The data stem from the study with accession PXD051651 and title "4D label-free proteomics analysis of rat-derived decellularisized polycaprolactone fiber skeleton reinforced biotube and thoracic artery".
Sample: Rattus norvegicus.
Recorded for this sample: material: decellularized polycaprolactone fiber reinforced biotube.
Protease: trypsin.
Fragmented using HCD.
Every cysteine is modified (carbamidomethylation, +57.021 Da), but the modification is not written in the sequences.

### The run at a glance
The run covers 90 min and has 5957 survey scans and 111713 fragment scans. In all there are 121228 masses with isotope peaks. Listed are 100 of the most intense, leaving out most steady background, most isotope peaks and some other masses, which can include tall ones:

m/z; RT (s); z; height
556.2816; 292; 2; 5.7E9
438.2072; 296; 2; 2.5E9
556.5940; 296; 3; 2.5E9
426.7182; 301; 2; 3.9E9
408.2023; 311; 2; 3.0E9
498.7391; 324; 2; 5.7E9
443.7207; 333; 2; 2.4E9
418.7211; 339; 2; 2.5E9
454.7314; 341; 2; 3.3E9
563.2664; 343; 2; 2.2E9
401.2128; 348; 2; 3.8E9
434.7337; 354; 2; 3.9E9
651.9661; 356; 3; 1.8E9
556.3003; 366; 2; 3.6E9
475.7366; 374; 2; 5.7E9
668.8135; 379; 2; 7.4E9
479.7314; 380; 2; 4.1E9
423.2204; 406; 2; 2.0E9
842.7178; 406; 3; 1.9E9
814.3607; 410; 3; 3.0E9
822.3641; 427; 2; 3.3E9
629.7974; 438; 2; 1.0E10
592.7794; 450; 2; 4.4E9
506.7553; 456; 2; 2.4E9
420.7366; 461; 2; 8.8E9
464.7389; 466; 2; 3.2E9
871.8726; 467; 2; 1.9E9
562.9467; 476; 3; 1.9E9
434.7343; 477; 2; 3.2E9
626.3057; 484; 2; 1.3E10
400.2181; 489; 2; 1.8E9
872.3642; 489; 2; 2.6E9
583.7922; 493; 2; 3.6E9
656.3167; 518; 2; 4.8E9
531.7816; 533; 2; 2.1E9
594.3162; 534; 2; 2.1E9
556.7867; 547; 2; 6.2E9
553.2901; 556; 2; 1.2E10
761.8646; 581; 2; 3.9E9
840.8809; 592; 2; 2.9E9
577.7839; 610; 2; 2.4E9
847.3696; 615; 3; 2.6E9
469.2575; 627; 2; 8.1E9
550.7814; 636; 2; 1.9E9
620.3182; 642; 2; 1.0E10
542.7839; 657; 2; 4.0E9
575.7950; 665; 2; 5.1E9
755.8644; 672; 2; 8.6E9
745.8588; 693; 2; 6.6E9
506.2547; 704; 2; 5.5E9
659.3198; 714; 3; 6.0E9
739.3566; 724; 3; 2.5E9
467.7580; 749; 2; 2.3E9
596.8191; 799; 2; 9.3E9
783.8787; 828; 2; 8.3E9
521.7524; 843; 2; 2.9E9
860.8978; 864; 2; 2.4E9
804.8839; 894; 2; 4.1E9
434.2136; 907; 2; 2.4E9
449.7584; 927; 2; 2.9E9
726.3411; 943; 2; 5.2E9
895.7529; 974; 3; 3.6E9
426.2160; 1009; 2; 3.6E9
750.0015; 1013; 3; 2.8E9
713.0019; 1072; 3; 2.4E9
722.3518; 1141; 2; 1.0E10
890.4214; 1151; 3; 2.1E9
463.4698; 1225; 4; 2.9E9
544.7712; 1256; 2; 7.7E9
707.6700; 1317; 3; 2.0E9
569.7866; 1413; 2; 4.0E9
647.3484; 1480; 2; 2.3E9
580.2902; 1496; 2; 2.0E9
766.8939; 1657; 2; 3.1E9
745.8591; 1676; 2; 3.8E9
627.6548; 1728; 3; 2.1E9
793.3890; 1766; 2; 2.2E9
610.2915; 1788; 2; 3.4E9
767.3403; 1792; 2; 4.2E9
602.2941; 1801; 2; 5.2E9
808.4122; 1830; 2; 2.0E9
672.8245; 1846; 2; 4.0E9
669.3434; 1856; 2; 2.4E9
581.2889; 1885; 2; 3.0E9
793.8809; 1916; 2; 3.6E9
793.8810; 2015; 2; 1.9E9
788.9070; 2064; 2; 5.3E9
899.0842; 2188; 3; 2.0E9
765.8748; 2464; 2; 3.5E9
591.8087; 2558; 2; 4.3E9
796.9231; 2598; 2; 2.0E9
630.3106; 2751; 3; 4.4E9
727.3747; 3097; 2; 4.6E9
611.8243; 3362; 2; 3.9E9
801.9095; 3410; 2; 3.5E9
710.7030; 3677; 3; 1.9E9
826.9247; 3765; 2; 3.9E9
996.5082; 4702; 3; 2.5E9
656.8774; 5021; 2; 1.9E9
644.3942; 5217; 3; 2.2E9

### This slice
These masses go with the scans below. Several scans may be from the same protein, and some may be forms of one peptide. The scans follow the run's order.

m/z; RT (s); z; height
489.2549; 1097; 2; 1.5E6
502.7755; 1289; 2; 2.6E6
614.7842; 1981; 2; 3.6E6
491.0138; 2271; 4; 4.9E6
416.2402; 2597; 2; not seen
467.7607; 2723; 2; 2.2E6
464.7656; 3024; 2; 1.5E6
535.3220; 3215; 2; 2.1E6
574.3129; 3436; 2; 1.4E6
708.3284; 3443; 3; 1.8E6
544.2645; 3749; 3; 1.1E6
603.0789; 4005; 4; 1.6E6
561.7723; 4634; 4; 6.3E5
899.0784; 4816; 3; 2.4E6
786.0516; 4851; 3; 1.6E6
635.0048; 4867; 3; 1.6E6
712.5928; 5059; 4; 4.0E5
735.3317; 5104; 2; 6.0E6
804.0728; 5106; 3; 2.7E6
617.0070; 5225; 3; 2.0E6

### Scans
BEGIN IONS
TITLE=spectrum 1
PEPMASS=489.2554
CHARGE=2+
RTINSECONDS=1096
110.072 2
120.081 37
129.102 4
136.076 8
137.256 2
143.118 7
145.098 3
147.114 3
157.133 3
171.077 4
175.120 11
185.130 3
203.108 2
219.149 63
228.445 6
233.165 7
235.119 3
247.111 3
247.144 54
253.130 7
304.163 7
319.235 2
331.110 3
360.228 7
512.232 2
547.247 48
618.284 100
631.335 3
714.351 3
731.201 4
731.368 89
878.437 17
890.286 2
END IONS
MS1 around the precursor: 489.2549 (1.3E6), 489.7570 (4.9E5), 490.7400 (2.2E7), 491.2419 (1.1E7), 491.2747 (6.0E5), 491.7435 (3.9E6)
Sequence: VFIAGGEER [99%]
Peak assignments:
immonium F	120.08
IA-CO internal	157.13
y1	175.12
IA internal	185.13
a2	219.15
b2	247.14
y2	304.16
b3	360.23
y5	547.25
y6	618.28
y7	731.37
y8	878.44

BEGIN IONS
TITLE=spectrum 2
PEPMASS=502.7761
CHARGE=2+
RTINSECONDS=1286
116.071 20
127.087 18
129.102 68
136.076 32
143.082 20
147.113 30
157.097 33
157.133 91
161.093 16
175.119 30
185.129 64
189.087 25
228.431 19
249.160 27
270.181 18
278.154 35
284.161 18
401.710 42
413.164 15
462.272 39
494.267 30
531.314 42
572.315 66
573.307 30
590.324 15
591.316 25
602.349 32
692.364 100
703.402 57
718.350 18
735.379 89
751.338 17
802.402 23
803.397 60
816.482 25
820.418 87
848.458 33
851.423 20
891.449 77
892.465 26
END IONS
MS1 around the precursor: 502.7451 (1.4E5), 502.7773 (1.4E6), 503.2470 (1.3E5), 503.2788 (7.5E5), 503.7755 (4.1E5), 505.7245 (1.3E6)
Sequence: LAQTEALMK [99%]
Peak assignments:
y1-H2O	129.10
y1	147.11
a2	157.13
b2	185.13
y2	278.15
y7-H2O(2+)	401.71
y4	462.27
parent-NH3(2+)	494.27
y5-H2O	573.31
y5	591.32
y6	692.36
y7-H2O	802.40
y7-NH3	803.40
y7	820.42
y8	891.45

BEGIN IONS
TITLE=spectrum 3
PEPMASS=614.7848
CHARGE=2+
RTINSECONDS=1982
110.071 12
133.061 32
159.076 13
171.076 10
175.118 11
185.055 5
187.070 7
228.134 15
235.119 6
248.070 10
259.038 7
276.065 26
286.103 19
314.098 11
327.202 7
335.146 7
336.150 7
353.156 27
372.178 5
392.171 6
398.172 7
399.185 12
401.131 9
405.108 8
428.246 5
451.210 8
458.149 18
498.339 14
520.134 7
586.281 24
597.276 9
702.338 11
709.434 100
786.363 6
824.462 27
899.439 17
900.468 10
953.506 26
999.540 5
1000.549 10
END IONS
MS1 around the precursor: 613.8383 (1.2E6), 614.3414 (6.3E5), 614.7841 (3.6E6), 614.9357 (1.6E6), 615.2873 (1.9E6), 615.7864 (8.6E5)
Sequence: DCEDPNPLIR [99%]
Peak assignments:
y1	175.12
a2	248.07
b2	276.07
b3	405.11
y4	498.34
b4	520.13
y6	709.43
y7	824.46
y8	953.51

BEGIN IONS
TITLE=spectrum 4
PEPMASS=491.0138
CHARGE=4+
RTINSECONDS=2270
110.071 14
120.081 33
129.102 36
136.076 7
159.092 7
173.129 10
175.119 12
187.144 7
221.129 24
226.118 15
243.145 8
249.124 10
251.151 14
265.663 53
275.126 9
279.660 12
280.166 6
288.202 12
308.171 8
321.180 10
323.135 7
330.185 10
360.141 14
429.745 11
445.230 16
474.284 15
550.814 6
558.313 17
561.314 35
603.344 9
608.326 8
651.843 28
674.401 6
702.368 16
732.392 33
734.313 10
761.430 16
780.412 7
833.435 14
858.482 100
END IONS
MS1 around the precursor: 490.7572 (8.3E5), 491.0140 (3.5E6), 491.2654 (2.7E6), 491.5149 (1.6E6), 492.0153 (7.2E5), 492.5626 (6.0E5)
Sequence: LHHGLTSDNKPSLSWLR [99%]
Peak assignments:
immonium H	110.07
immonium W	159.09
y1	175.12
NK internal	243.15
b2	251.15
HH internal	275.13
b5(2+)	279.66
y2	288.20
HGL internal	308.17
b6-H2O(2+)	321.18
b6(2+)	330.19
y7(2+)	429.75
b4	445.23
y3	474.28
y9(2+)	550.81
b5	558.31
y4	561.31
y10(2+)	608.33
y11(2+)	651.84
y5	674.40
y12(2+)	702.37
y6	761.43
y7	858.48

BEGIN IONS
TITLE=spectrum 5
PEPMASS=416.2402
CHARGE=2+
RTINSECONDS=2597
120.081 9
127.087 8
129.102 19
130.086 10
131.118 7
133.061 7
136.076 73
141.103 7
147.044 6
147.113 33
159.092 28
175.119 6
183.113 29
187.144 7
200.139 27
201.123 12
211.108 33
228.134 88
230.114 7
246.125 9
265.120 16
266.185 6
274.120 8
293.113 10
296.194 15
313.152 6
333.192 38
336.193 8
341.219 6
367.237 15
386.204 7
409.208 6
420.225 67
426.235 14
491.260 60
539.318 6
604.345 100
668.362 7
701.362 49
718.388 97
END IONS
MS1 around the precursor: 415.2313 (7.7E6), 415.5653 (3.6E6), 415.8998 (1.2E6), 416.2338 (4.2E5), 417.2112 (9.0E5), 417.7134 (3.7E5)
Sequence: LNLASWK [99%]
Peak assignments:
y1-H2O	129.10
y1-NH3	130.09
y1	147.11
immonium W	159.09
a2	200.14
b2-NH3	211.11
b2	228.13
SW-CO internal	246.13
SW internal	274.12
y2	333.19
b3	341.22
NLAS internal	386.20
y3	420.23
y4	491.26
y5	604.35
y6-NH3	701.36
y6	718.39

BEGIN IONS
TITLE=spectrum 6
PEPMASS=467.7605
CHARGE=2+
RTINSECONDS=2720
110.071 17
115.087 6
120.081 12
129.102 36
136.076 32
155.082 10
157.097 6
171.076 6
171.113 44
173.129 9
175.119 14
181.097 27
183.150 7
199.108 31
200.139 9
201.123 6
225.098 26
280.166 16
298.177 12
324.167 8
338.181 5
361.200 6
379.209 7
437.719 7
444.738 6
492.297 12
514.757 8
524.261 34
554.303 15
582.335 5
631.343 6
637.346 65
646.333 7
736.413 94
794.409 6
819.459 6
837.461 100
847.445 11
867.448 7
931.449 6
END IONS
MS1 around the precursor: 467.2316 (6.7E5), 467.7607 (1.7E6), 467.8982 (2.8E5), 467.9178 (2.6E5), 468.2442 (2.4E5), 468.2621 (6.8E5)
Sequence: PTVIWYR [99%]
Peak assignments:
immonium Y	136.08
a2	171.11
TV-CO internal	173.13
y1	175.12
b2-H2O	181.10
b2	199.11
TV internal	201.12
b3-H2O	280.17
b3	298.18
y2	338.18
y3	524.26
y4	637.35
y5	736.41
y6	837.46

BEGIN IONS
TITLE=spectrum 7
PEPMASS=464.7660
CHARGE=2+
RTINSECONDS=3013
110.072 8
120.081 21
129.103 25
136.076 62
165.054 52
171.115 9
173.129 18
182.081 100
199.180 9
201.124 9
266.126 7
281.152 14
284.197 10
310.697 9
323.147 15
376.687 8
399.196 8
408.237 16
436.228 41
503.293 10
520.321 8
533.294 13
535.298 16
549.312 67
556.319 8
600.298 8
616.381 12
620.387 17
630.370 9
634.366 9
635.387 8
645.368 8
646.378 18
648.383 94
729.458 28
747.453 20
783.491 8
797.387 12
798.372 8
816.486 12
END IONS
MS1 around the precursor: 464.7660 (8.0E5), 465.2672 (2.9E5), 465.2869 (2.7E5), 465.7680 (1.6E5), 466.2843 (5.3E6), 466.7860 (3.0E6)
Sequence: GAHGIIVVY [99%]
Peak assignments:
immonium H	110.07
immonium Y	136.08
y1	182.08
b3	266.13
y2	281.15
GII internal	284.20
b4	323.15
a5	408.24
b5	436.23
b6	549.31
a7	620.39
b7-H2O	630.37
b7	648.38
b8	747.45

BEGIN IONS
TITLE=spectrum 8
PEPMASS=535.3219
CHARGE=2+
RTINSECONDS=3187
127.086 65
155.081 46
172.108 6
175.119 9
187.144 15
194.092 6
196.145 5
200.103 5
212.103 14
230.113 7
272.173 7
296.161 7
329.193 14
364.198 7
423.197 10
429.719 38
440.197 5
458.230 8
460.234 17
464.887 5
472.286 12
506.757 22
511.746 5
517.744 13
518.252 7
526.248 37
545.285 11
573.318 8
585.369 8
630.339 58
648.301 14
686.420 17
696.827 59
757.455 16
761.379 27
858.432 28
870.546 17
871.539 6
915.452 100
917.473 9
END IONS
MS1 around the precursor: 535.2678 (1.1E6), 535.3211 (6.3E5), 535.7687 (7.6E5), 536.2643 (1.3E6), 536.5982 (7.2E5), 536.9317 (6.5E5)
Sequence: QALATISLPR [90%]
Peak assignments:
a2	172.11
y1	175.12
b2	200.10
y2	272.17
b3-NH3	296.16
y4	472.29
y5	585.37
y6	686.42
y7	757.46
y8	870.55

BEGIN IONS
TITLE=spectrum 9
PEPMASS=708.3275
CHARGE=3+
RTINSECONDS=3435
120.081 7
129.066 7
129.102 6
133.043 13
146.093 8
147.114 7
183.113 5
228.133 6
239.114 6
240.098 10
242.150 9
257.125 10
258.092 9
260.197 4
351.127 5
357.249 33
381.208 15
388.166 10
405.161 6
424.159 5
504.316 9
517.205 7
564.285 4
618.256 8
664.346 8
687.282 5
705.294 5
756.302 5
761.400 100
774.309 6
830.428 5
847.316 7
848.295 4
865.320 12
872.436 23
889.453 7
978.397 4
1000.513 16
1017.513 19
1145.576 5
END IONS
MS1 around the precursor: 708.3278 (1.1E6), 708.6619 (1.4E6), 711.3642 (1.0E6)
Sequence: LNCETSCLQQQPCFPLK [99%]
Peak assignments:
immonium F	120.08
y1-H2O	129.10
immonium C(cam)	133.04
y1	147.11
b2	228.13
LQ internal	242.15
QQ internal	257.13
PC internal	258.09
y2	260.20
y3	357.25
y6(2+)	381.21
b3	388.17
PCF internal	405.16
y4	504.32
b4	517.21
b5	618.26
y5	664.35
b6-H2O	687.28
b6	705.29
y6	761.40
b7-H2O	847.32
b7-NH3	848.30
b7	865.32
y7-NH3	872.44
y7	889.45
b8	978.40
y8	1017.51
y9	1145.58

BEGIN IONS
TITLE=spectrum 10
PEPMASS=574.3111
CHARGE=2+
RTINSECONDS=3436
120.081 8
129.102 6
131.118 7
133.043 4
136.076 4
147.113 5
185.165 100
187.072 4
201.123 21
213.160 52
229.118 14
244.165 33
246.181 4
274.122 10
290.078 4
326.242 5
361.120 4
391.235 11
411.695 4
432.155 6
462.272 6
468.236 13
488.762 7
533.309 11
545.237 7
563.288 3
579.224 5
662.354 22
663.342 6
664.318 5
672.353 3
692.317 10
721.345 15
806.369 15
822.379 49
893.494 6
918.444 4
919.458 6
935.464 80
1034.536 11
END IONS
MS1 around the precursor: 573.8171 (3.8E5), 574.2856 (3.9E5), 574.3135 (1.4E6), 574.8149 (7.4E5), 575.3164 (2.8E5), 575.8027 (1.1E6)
Sequence: LVLCEAAFPK [99%]
Peak assignments:
immonium F	120.08
y1-H2O	129.10
immonium C(cam)	133.04
y1	147.11
a2	185.17
b2	213.16
y2	244.17
LC internal	274.12
CE internal	290.08
b3	326.24
CEA internal	361.12
y3	391.24
y7(2+)	411.70
CEAA internal	432.16
y4	462.27
y8(2+)	468.24
y5	533.31
y6	662.35
y7	822.38
y8-NH3	918.44
y8	935.46
y9	1034.54

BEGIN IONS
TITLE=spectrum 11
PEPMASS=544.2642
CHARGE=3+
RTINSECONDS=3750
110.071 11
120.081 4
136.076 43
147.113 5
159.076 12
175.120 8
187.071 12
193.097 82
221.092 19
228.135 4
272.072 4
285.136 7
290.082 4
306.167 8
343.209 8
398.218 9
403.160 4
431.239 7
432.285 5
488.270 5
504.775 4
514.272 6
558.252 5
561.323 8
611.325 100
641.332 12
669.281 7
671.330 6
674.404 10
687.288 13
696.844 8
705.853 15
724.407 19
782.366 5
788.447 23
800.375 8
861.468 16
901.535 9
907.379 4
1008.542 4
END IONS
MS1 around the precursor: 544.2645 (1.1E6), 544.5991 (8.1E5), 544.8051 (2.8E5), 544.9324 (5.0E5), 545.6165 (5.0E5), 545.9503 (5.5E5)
Sequence: GYECLFHIPGNPAR [99%]
Peak assignments:
immonium H	110.07
immonium F	120.08
immonium Y	136.08
y1	175.12
a2	193.10
b2	221.09
EC-H2O internal	272.07
FH internal	285.14
EC internal	290.08
y6(2+)	306.17
y3	343.21
LFH internal	398.22
y8(2+)	431.24
y9(2+)	504.78
y5	514.27
CLFH internal	558.25
y10(2+)	561.32
y6	611.33
y11(2+)	641.33
y12-H2O(2+)	696.84
y12(2+)	705.85
y7	724.41
y8	861.47
b7	907.38
y9	1008.54

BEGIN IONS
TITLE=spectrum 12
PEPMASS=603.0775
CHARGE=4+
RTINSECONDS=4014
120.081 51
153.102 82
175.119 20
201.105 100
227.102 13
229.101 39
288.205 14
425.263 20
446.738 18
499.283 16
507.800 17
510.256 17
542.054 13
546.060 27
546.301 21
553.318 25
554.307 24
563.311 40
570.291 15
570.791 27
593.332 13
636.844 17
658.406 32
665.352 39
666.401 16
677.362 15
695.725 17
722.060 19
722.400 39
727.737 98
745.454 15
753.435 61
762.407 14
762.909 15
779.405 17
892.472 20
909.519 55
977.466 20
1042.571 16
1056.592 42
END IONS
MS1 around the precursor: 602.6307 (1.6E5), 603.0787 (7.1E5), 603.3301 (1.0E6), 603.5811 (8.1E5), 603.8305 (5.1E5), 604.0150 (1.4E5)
Sequence: PMPPRPPLPNQQFGVSLQHLR [99%]
Peak assignments:
immonium F	120.08
y1	175.12
a2	201.11
b2	229.10
y2	288.21
y3	425.26
y14(3+)	546.30
y4	553.32
PPRPPL internal	658.41
y5	666.40
b12(2+)	677.36
y19(3+)	727.74
y6	753.44
y13(2+)	762.41
y13(2+) 13C	762.91
b14(2+)	779.41
y8	909.52
y18(2+)	1042.57
y9	1056.59

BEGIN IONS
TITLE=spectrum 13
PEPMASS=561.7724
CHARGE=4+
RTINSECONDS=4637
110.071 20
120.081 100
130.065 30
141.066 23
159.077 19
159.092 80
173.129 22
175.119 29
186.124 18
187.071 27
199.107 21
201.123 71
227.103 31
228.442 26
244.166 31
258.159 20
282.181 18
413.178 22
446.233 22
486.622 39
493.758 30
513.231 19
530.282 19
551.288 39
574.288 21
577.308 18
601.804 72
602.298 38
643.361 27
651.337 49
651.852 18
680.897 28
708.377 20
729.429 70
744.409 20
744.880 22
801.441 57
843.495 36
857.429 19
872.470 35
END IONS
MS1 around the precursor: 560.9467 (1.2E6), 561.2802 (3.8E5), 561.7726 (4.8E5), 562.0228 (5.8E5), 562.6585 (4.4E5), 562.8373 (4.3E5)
Sequence: ADGSSLPEWVTDNAGTLHFAR [99%]
Peak assignments:
immonium H	110.07
immonium F	120.08
a2	159.08
immonium W	159.09
SL-CO internal	173.13
y1	175.12
b2	187.07
PE-CO internal	199.11
SL internal	201.12
PE internal	227.10
y9(2+)	493.76
b6-H2O	513.23
y4	530.28
y11(2+)	601.80
y5	643.36
y12(2+)	651.34
y6	744.41
y7	801.44
y15(2+)	857.43
y8	872.47

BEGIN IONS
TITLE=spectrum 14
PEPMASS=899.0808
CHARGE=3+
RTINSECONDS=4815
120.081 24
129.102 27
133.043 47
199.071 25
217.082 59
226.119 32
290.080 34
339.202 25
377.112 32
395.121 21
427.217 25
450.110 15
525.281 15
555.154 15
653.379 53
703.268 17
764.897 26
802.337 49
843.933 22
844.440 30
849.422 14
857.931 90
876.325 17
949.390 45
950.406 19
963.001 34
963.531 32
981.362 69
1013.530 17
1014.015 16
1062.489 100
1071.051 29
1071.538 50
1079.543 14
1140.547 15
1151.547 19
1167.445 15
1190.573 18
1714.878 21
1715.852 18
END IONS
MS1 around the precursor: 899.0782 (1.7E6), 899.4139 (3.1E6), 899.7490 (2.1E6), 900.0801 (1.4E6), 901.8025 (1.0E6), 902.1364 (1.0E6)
Sequence: YETHGDVFIKPQLWPLTDCCES [99%]
Peak assignments:
immonium F	120.08
immonium C(cam)	133.04
y2-H2O	217.08
PQ internal	226.12
CE internal	290.08
PQL internal	339.20
y3-H2O	377.11
y3	395.12
PLTD internal	427.22
CCE internal	450.11
PQLW internal	525.28
y4	555.15
b6	703.27
b13(2+)	764.90
b7	802.34
b14-NH3(2+)	849.42
b14(2+)	857.93
b8	949.39
b16(2+)	963.00
y8	981.36
b17(2+)	1013.53
b9	1062.49
b18(2+)	1071.05
y19(2+)	1151.55
y9	1167.45
b10	1190.57
b14	1714.88

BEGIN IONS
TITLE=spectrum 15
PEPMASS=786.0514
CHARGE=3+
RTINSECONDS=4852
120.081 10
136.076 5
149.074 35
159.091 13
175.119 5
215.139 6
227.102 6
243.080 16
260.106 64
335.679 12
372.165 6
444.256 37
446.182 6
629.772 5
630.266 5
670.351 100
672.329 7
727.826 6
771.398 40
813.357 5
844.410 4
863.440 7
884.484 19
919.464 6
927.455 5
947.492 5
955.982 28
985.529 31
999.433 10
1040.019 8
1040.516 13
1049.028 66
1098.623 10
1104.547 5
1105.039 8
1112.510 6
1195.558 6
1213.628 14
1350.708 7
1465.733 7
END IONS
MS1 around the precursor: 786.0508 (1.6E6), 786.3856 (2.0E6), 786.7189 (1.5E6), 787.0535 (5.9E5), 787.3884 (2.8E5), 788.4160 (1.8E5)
Sequence: MQWGQFLDHDITLTPEPATR [99%]
Peak assignments:
immonium F	120.08
immonium W	159.09
y1	175.12
IT internal	215.14
PE internal	227.10
b2-NH3	243.08
b2	260.11
y6(2+)	335.68
QWG internal	372.17
y4	444.26
b3	446.18
b10(2+)	629.77
y6	670.35
b12-H2O(2+)	727.83
y7	771.40
y15(2+)	863.44
y8	884.48
y17(2+)	955.98
y9	985.53
y18-H2O(2+)	1040.02
y18-NH3(2+)	1040.52
y18(2+)	1049.03
y10	1098.62
y19-NH3(2+)	1104.55
y19-NH3(2+) 13C	1105.04
y11	1213.63
y12	1350.71
y13	1465.73

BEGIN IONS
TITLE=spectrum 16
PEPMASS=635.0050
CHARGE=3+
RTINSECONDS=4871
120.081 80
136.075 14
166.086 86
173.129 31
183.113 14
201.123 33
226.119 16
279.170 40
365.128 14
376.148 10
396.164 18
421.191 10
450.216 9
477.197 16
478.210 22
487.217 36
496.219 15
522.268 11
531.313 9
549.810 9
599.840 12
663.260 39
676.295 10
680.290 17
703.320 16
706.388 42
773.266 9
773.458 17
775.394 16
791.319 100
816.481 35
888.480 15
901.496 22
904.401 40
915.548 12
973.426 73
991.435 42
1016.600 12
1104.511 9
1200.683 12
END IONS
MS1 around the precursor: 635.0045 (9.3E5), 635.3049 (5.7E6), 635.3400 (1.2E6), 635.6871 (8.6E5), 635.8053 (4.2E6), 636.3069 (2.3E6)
Sequence: FCGLPQPSTVGELGTVLK [90%]
Peak assignments:
immonium F	120.08
b3	365.13
a4	450.22
b4	478.21
b6	703.32
y8	816.48
y9	915.55
y10	1016.60
y12	1200.68

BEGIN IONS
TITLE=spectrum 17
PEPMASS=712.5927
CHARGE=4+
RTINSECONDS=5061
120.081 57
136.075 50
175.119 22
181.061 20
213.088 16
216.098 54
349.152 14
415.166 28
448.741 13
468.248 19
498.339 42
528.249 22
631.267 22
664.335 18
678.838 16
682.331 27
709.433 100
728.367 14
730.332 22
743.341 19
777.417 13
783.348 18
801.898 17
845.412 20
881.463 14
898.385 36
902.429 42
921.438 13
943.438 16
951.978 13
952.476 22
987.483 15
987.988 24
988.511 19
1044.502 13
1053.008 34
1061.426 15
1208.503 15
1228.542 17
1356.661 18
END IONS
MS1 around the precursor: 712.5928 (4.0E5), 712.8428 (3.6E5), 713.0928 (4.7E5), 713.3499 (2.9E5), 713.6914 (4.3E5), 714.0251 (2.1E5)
Relative to scan 3, the neutral mass is about 1618.79 Da heavier. Shared peaks include scan 3's y1, y4 and y6.
Sequence: SQPDMAIMAVNSFVKDCEDPNPLIR [99%]
Peak assignments:
immonium F	120.08
y1	175.12
PD internal	213.09
b2	216.10
NSF internal	349.15
PDMA internal	415.17
y8-H2O(2+)	468.25
y4	498.34
PDMAI internal	528.25
y11(2+)	678.84
y6	709.43
y12(2+)	728.37
b7	743.34
y13(2+)	801.90
y14(2+)	845.41
y15(2+)	902.43
y16(2+)	951.98
y16(2+) 13C	952.48
y17(2+)	987.48
y17(2+) 13C	987.99
b10	1044.50
y18(2+)	1053.01
y10	1228.54
y11	1356.66

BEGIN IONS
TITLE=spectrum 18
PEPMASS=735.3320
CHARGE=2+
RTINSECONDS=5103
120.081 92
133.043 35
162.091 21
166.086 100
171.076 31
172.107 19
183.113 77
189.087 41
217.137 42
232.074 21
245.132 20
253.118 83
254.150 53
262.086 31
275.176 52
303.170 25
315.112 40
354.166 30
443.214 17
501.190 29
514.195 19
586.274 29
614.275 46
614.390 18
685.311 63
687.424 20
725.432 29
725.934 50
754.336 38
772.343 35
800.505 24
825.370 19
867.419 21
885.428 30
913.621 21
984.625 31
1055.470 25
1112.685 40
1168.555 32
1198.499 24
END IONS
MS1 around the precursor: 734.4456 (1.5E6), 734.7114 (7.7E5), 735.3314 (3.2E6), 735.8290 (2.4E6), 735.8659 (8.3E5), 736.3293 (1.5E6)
Sequence: LSAPGCWLACTSF [99%]
Peak assignments:
immonium F	120.08
immonium C(cam)	133.04
y1	166.09
TS-H2O internal	171.08
b2-H2O	183.11
TS internal	189.09
AC internal	232.07
y2	253.12
b3-H2O	254.15
CT internal	262.09
PGC internal	315.11
y3	354.17
PGCW internal	501.19
y4	514.20
PGCWL internal	614.28
PGCWLA internal	685.31
b7-H2O	754.34
b7	772.34
b8-H2O	867.42
b8	885.43
y10	1198.50

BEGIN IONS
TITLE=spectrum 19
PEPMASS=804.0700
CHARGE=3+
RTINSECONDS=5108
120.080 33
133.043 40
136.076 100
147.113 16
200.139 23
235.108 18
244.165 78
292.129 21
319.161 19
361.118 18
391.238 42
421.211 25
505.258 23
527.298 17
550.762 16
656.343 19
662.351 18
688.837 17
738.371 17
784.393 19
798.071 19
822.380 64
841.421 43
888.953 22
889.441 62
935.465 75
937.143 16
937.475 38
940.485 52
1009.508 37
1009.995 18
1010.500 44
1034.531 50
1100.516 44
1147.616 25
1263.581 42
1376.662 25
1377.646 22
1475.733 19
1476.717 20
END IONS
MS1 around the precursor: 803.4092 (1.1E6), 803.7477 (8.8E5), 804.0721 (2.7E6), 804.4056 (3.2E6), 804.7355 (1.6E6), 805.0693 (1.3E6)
Against scan 10, this peptide measures about 1262.58 Da heavier. Shared peaks include scan 10's y1, y2, y3, y6, y7, y8 and y9. Moved by the same mass: scan 10's b2 to 1475.73 (b12 here).
Sequence: HYIIEQGVCYLVLCEAAFPK [99%]
Peak assignments:
immonium F	120.08
immonium C(cam)	133.04
immonium Y	136.08
y1	147.11
y2	244.17
CEA internal	361.12
y3	391.24
b7(2+)	421.21
b4	527.30
b9(2+)	550.76
b5	656.34
y6	662.35
b11(2+)	688.84
b12(2+)	738.37
b6	784.39
parent-H2O(3+)	798.07
y7	822.38
b7	841.42
y8	935.47
b8	940.49
y9	1034.53
b9	1100.52
y10	1147.62
b10	1263.58
b11	1376.66
b12	1475.73

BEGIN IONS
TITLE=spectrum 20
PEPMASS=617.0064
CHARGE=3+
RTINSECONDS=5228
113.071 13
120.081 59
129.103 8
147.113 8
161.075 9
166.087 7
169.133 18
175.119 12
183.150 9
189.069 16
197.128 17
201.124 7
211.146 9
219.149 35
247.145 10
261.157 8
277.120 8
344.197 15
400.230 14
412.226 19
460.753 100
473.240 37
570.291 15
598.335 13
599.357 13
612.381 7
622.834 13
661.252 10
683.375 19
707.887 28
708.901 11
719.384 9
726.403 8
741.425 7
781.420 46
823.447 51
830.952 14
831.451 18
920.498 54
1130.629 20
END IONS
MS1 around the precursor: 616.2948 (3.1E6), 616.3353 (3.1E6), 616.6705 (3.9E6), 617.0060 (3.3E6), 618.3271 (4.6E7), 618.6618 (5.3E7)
Sequence: FVPVFEPLPPQYFIR [99%]
Peak assignments:
immonium F	120.08
VP-CO internal	169.13
y1	175.12
PL-CO internal	183.15
VP internal	197.13
PL internal	211.15
a2	219.15
b2	247.15
FE internal	277.12
b3	344.20
y6(2+)	412.23
y7(2+)	460.75
PVFE internal	473.24
PVFEP internal	570.29
y4	598.34
PVFEPL internal	683.38
y6	823.45
y7	920.50
y9	1130.63

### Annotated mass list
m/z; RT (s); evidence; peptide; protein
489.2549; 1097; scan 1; VFIAGGEER; Ptk7
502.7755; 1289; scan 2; LAQTEALMK; Gpi
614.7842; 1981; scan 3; DCEDPNPLIR; Ap2b1 (or a close relative)
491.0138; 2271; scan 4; LHHGLTSDNKPSLSWLR; Arhgap1
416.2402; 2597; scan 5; LNLASWK; Mpo
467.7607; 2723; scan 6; PTVIWYR; Ptk7
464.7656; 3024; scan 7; GAHGIIVVY; Rab1A (or a close relative)
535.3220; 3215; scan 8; QALATISLPR; Mpo
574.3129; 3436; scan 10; LVLCEAAFPK; Sec22b
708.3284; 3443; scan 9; LNCETSCLQQQPCFPLK; Mpo
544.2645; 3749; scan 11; GYECLFHIPGNPAR; Plxna1
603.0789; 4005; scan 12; PMPPRPPLPNQQFGVSLQHLR; Arhgap1
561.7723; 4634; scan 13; ADGSSLPEWVTDNAGTLHFAR; Ptk7
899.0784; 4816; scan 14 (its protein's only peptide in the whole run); YETHGDVFIKPQLWPLTDCCES; Crp (rests on one peptide)
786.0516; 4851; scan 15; MQWGQFLDHDITLTPEPATR; Mpo
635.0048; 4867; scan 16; FCGLPQPSTVGELGTVLK; Mpo
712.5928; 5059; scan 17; SQPDMAIMAVNSFVKDCEDPNPLIR; Ap2b1
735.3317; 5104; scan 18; LSAPGCWLACTSF; Plp2
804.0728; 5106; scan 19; HYIIEQGVCYLVLCEAAFPK; Sec22b
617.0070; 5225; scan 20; FVPVFEPLPPQYFIR; Snrnp200

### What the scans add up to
- Scans 1, 6 and 13: 3 peptides of Inactive tyrosine-protein kinase 7 (Ptk7, A0A8I6ALM9). These scans cover residues 341-349, 450-456 and 548-568 of its 1079 residues.
- Scans 3 and 17: 2 peptides of AP-2 complex subunit beta (Ap2b1, P62944). These scans cover residues 79-103 of its 937 residues. 1 of the peptides could also come from a close relative.
- Scans 4 and 12: 2 peptides of Rho GTPase activating protein 1 (Arhgap1, A0A0G2JYR5). These scans cover residues 221-237 and 326-346 of its 535 residues.
- Scans 5, 8, 9, 15 and 16: 5 peptides of Myeloperoxidase (Mpo, A0A0G2K1A2). These scans cover residues 228-247, 254-270, 580-597, 667-676 and 711-717 of its 719 residues.
- Scans 10 and 19: 2 peptides of Vesicle-trafficking protein SEC22b (Sec22b, Q4KM74). These scans cover residues 62-81 of its 215 residues.